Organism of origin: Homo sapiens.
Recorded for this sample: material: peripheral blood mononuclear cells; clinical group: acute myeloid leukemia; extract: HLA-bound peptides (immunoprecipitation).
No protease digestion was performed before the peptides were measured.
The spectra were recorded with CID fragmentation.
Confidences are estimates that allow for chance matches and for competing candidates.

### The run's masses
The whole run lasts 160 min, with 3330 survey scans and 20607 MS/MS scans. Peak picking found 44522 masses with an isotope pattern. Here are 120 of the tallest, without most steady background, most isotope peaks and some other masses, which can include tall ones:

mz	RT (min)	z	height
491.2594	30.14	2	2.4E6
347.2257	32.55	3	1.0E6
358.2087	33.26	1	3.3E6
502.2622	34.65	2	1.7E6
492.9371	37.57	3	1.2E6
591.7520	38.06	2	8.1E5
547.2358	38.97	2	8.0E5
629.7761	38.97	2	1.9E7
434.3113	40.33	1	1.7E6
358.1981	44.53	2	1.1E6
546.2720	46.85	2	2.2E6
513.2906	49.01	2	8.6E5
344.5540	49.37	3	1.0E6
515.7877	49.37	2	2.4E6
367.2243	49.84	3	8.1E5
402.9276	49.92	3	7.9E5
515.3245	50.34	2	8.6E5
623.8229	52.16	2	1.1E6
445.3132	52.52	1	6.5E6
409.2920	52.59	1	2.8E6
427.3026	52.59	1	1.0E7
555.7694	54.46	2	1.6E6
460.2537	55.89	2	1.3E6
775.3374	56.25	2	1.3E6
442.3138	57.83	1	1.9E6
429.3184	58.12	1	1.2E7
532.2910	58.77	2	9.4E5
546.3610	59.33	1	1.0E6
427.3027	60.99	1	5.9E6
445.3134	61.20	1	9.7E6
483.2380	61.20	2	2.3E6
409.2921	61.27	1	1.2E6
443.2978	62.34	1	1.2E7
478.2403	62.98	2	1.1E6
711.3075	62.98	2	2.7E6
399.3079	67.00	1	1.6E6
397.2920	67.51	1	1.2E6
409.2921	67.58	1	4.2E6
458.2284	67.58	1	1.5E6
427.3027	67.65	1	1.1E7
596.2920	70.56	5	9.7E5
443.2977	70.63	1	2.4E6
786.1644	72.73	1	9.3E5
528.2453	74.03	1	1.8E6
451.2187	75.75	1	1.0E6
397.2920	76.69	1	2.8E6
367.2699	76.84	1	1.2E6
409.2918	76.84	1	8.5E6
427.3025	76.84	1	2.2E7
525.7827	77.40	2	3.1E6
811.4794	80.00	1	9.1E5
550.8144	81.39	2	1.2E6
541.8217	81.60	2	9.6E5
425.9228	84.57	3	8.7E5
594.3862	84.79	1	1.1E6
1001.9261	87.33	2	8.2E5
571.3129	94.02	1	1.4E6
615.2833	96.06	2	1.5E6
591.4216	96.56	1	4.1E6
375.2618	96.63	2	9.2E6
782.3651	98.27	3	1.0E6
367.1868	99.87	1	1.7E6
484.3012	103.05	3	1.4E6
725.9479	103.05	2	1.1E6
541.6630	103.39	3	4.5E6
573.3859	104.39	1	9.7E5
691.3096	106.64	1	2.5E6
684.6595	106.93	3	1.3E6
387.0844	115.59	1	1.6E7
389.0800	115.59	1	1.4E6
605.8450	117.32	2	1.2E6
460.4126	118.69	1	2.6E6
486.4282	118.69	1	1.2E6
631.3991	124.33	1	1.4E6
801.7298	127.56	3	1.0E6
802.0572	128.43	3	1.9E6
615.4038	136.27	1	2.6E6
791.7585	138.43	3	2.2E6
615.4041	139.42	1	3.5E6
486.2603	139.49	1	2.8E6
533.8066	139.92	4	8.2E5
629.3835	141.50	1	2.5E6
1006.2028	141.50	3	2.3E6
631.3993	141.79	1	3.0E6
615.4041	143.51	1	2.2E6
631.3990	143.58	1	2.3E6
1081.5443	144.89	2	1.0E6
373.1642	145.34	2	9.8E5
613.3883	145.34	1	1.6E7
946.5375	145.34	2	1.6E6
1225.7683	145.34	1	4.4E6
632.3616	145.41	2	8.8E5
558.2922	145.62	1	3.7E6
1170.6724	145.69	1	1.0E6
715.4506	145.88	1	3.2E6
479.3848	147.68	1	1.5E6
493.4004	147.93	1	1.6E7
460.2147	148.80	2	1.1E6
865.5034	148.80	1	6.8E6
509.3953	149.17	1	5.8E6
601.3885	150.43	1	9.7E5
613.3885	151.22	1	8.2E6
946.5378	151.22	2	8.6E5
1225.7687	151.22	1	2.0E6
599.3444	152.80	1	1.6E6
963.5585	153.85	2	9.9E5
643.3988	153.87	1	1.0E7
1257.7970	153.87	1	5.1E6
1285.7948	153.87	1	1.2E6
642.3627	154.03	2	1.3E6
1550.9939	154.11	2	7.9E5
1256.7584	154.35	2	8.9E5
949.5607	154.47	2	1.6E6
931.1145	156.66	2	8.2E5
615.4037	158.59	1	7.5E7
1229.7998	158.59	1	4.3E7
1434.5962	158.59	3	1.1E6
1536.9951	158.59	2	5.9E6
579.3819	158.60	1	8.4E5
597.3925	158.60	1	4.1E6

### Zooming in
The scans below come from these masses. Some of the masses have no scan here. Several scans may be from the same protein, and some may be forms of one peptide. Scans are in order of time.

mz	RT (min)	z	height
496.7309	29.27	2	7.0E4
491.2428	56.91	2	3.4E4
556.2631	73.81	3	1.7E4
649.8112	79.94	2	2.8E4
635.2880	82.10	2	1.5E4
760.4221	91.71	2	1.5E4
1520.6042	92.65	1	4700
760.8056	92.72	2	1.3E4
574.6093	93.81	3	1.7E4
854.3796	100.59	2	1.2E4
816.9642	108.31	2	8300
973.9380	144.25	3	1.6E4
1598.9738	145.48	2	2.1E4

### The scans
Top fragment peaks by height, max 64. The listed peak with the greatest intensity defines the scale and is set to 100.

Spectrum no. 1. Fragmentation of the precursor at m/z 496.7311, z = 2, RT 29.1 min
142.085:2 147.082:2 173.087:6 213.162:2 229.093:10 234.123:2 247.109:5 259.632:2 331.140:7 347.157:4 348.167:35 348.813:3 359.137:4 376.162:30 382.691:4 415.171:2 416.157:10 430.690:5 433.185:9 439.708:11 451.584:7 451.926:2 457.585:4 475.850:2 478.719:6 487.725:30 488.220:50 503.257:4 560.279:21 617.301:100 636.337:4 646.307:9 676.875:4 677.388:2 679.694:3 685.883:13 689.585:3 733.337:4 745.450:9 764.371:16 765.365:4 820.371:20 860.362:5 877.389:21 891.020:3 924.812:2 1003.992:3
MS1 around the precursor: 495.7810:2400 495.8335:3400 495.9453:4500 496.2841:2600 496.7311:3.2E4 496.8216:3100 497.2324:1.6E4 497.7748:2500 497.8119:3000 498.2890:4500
Matched peaks:
y4: 347.157
y5 +R: 503.257
y6 +G: 560.279
y7 +G: 617.301
y8 +F: 764.371
y8++: 382.691
y9++ +N: 439.708
b3 +GGN: 229.093
b4 +F: 376.162
b5 +G: 433.185
b7 +GR: 646.307
b8 +S: 733.337
b9 +S: 820.371
b10 +G: 877.389
b4-NH3: 359.137
b5-H2O: 415.171
b5-NH3: 416.157
b10-NH3: 860.362
b10-NH3++: 430.690
a4: 348.167
p-H2O++: 487.725
p-NH3++: 488.220
First choice: GGNFGGRSSGP (very high, 99%)
From: Heterogeneous nuclear ribonucleoprotein A1 (HNRNPA1, P09651) (or a close relative)

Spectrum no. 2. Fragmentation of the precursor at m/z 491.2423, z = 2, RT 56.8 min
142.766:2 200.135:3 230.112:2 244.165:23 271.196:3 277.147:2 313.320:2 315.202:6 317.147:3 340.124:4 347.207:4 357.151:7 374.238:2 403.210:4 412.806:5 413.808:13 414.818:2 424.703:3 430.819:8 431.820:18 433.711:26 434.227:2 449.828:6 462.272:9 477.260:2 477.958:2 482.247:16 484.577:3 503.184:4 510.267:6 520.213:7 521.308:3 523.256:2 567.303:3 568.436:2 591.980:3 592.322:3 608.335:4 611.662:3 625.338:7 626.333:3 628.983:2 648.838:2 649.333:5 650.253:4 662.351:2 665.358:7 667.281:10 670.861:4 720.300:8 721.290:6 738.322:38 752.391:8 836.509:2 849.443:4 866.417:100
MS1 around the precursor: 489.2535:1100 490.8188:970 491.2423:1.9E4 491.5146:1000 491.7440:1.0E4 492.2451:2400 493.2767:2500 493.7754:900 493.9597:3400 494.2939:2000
Matched peaks:
y2 +KP: 244.165
y3 +A: 315.202
y4 +F: 462.272
y5 +Y: 625.338
y8++ +GGQ: 434.227
b5: 357.151
b6 +Y: 520.213
b7 +F: 667.281
b8 +A: 738.322
b9 +K: 866.417
b9++: 433.711
b5-NH3: 340.124
b6-NH3: 503.184
b7-NH3: 650.253
b8-H2O: 720.300
b8-NH3: 721.290
b9-H2O++: 424.703
int FAK: 347.207
int YFAK: 510.267
First choice: GGGGQYFAKP (very high, 99%)
From: Heterogeneous nuclear ribonucleoprotein A1 (HNRNPA1, P09651) (or a close relative)

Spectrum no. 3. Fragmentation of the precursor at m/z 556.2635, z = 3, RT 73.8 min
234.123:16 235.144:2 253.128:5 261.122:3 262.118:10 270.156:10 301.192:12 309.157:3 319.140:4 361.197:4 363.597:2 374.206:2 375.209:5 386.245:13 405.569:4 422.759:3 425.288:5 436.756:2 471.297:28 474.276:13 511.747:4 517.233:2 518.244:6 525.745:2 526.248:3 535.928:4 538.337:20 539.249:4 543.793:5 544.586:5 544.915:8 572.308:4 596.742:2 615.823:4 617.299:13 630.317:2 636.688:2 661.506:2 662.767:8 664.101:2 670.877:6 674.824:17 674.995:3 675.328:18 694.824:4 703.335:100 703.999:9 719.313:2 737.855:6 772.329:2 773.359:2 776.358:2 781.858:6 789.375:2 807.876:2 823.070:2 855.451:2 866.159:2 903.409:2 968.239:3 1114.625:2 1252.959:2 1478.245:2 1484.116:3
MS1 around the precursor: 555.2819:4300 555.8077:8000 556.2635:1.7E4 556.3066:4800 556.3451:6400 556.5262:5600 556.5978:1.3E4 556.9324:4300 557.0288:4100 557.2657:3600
Matched peaks:
y7: 617.299
y7++: 309.157
y14++: 674.824
y15++ +G: 703.335
b2 +NF: 262.118
b3 +G: 319.140
b6 +PMK: 675.328
b8 +GG: 789.375
b9 +N: 903.409
b10++ +F: 525.745
b16++: 776.358
y15-NH3++: 694.824
b10-NH3++: 517.233
a2: 234.123
First choice: NFGPMKGGNFGGRSSGP (high, 90%)
From: Heterogeneous nuclear ribonucleoprotein A1 (HNRNPA1, P09651) (or a close relative)

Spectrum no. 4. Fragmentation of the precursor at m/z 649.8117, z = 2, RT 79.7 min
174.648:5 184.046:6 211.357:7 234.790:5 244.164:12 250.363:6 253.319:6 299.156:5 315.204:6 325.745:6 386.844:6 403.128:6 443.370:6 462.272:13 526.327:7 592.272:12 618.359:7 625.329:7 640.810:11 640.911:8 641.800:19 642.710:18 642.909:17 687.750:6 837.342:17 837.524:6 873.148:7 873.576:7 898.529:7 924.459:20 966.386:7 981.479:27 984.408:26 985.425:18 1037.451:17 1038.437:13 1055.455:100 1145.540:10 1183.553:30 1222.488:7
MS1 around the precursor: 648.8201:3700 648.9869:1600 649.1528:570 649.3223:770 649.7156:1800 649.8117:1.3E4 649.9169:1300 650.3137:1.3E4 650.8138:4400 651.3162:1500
Relative to scan 2, the neutral mass is about 317.14 Da heavier. Recurring here: that scan's y2, y3, y4 and y5. Shifted by that mass, divided by the ion's charge: scan 2's b6 to 837.342 (b9 here), b7 to 984.408 (b10 here), b8 to 1055.455 (b11 here), b9 to 1183.553 (b12 here), b9++ to 592.272 (b12++ here).
Matched peaks:
y2 +KP: 244.164
y3 +A: 315.204
y4 +F: 462.272
y5 +Y: 625.329
y9: 924.459
y10 +G: 981.479
b9: 837.342
b10 +F: 984.408
b11 +A: 1055.455
b12 +K: 1183.553
b12++: 592.272
b11-H2O: 1037.451
b11-NH3: 1038.437
p-H2O++: 640.810
First choice: GPYGGGGQYFAKP (very high, 99%)
From: Heterogeneous nuclear ribonucleoprotein A1 (HNRNPA1, P09651) (or a close relative)

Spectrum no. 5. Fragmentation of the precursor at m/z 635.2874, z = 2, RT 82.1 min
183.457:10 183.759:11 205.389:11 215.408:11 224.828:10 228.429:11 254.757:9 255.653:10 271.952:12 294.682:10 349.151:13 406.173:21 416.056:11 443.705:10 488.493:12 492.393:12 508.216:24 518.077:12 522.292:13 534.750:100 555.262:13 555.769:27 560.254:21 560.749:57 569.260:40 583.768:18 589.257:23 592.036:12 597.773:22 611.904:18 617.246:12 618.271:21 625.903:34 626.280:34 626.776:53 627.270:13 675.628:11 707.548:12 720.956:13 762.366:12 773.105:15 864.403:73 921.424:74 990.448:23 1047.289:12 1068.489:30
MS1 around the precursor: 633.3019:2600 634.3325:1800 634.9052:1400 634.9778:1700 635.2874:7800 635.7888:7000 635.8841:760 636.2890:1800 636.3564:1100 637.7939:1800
Matched peaks:
y6: 508.216
y9 +PMK: 864.403
y10 +G: 921.424
y11 +F: 1068.489
y11++: 534.750
b3 +SNF: 349.151
b4 +G: 406.173
b7 +PMK: 762.366
b10 +GGN: 990.448
b11++ +F: 569.260
b12++ +G: 597.773
b6-NH3: 617.246
b11-H2O++: 560.254
b11-NH3++: 560.749
b12-NH3++: 589.257
p-H2O++: 626.280
p-NH3++: 626.776
First choice: SNFGPMKGGNFGG (very high, 99%)
From: Heterogeneous nuclear ribonucleoprotein A1 (HNRNPA1, P09651) (or a close relative)

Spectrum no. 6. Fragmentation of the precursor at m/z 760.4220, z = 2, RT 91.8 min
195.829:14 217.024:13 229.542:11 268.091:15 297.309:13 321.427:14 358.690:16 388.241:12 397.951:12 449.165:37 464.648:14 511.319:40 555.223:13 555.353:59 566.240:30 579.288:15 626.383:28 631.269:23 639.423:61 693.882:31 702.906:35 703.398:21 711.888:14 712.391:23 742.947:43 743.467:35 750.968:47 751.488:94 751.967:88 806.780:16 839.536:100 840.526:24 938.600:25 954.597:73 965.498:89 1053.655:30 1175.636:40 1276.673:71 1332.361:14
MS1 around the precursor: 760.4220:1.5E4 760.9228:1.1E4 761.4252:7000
Matched peaks:
y5: 555.353
y6 +A: 626.383
y9 +SLK: 954.597
y10 +V: 1053.655
y13++ +TSY: 702.906
b5: 566.240
b9: 965.498
b11 +PL: 1175.636
b12 +T: 1276.673
b4-H2O: 449.165
b13-H2O++: 693.882
First choice: DTSYVSLKAPLTKP (very high, 99%)
From: C-reactive protein (CRP, P02741)

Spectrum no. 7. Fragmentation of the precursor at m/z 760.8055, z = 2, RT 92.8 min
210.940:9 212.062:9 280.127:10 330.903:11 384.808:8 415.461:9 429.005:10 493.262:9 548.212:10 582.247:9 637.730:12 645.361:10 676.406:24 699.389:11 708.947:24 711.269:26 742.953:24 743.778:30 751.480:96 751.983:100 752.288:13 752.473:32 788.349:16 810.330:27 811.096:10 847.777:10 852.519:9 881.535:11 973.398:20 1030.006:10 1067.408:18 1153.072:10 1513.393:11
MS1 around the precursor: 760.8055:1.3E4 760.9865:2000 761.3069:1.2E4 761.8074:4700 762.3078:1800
Matched peaks:
y2 +NF: 280.127
y5 +QSS: 582.247
y7 +NN: 810.330
y8 +Y: 973.398
b5: 548.212
b6 +Y: 711.269
b9 +NNQ: 1067.408
b2-H2O: 212.062
p-NH3++: 752.288
First choice: NDFGNYNNQSSNF (high, 90%)
From: Heterogeneous nuclear ribonucleoprotein A1 (HNRNPA1, P09651) (or a close relative)

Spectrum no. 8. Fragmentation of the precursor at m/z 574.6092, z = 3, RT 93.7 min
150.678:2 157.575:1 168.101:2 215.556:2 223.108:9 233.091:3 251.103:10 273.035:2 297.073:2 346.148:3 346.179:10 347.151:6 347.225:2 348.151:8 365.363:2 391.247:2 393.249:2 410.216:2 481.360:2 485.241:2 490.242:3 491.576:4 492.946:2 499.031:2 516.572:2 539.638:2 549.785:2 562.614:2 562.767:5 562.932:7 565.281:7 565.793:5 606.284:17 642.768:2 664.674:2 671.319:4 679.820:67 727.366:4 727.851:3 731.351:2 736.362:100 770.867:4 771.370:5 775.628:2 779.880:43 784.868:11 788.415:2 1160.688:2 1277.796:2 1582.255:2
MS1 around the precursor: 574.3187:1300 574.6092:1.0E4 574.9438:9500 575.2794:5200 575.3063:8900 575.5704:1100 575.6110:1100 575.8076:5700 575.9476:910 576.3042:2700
Matched peaks:
y9++: 562.767
y10++ +S: 606.284
y11++ +F: 679.820
y12++ +I: 736.362
y13++ +S: 779.880
b2 +YS: 251.103
y6-H2O: 771.370
y12-NH3++: 727.851
y13-H2O++: 770.867
b2-H2O: 233.091
b3-H2O: 346.179
a2: 223.108
First choice: YSIFSYATKRQDNE (high, 90%)
From: C-reactive protein (CRP, P02741)

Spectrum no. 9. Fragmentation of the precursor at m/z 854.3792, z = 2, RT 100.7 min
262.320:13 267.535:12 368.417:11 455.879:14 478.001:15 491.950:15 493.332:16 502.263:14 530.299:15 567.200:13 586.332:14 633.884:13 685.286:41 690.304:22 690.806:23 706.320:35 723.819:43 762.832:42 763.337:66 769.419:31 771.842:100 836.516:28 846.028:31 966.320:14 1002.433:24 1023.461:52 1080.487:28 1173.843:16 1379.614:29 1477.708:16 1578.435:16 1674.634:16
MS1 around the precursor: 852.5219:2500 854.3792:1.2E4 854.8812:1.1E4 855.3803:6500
Matched peaks:
y7: 685.286
y10 +GPY: 1002.433
y15++: 723.819
b7: 706.320
b8 +G: 763.337
b10 +PY: 1023.461
b11 +G: 1080.487
b15: 1379.614
b15++: 690.304
b16++ +Y: 771.842
b16-H2O++: 762.832
b15++ M+1: 690.806
First choice: NFGGRSSGPYGGGGQYF (high, 90%)
From: Heterogeneous nuclear ribonucleoprotein A1 (HNRNPA1, P09651) (or a close relative)

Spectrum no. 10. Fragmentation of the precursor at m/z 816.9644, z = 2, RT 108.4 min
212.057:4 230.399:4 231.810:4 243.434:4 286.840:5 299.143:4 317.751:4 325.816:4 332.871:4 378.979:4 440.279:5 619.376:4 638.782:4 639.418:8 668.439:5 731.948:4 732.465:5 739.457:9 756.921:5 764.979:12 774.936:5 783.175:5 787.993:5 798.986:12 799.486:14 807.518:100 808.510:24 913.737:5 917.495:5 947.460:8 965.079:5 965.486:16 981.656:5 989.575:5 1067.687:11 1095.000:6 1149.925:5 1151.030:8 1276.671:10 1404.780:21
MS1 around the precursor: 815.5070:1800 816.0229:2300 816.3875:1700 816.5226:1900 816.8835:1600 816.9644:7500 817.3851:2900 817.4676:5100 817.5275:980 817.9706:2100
Compared with scan 6, this peptide measures about 113.08 Da heavier. Recurring here: that scan's b9 and b12. Shifted by that mass: scan 6's y5 to 668.439 (y6 here), y6 to 739.457 (y7 here), y9 to 1067.687 (y10 here).
Matched peaks:
y6: 668.439
y7 +A: 739.457
y10 +SLK: 1067.687
b9: 965.486
b12 +PLT: 1276.671
b13 +K: 1404.780
y4-H2O: 440.279
First choice: DTSYVSLKAPLTKPL (high, 90%)
From: C-reactive protein (CRP, P02741)

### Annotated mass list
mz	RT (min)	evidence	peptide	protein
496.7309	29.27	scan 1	GGNFGGRSSGP	HNRNPA1 (or a close relative)
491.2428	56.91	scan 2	GGGGQYFAKP	HNRNPA1 (or a close relative)
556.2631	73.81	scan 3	NFGPMKGGNFGGRSSGP	HNRNPA1 (or a close relative)
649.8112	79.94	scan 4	GPYGGGGQYFAKP	HNRNPA1 (or a close relative)
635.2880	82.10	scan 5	SNFGPMKGGNFGG	HNRNPA1 (or a close relative)
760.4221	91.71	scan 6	DTSYVSLKAPLTKP	CRP
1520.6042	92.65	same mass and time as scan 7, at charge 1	NDFGNYNNQSSNF	HNRNPA1 (or a close relative)
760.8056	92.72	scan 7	NDFGNYNNQSSNF	HNRNPA1 (or a close relative)
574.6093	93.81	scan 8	YSIFSYATKRQDNE	CRP
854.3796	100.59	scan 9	NFGGRSSGPYGGGGQYF	HNRNPA1 (or a close relative)
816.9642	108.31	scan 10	DTSYVSLKAPLTKPL	CRP
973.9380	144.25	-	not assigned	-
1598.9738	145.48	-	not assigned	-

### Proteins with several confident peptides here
- Scans 1, 2, 3, 4, 5, 7 and 9: 7 peptides of Heterogeneous nuclear ribonucleoprotein A1 (HNRNPA1, P09651). These scans cover residues 313-351 of its 372 residues. Each could also come from a close relative.
- Scans 6, 8 and 10: 3 peptides of C-reactive protein (CRP, P02741). These scans cover residues 34-48 and 67-80 of its 224 residues.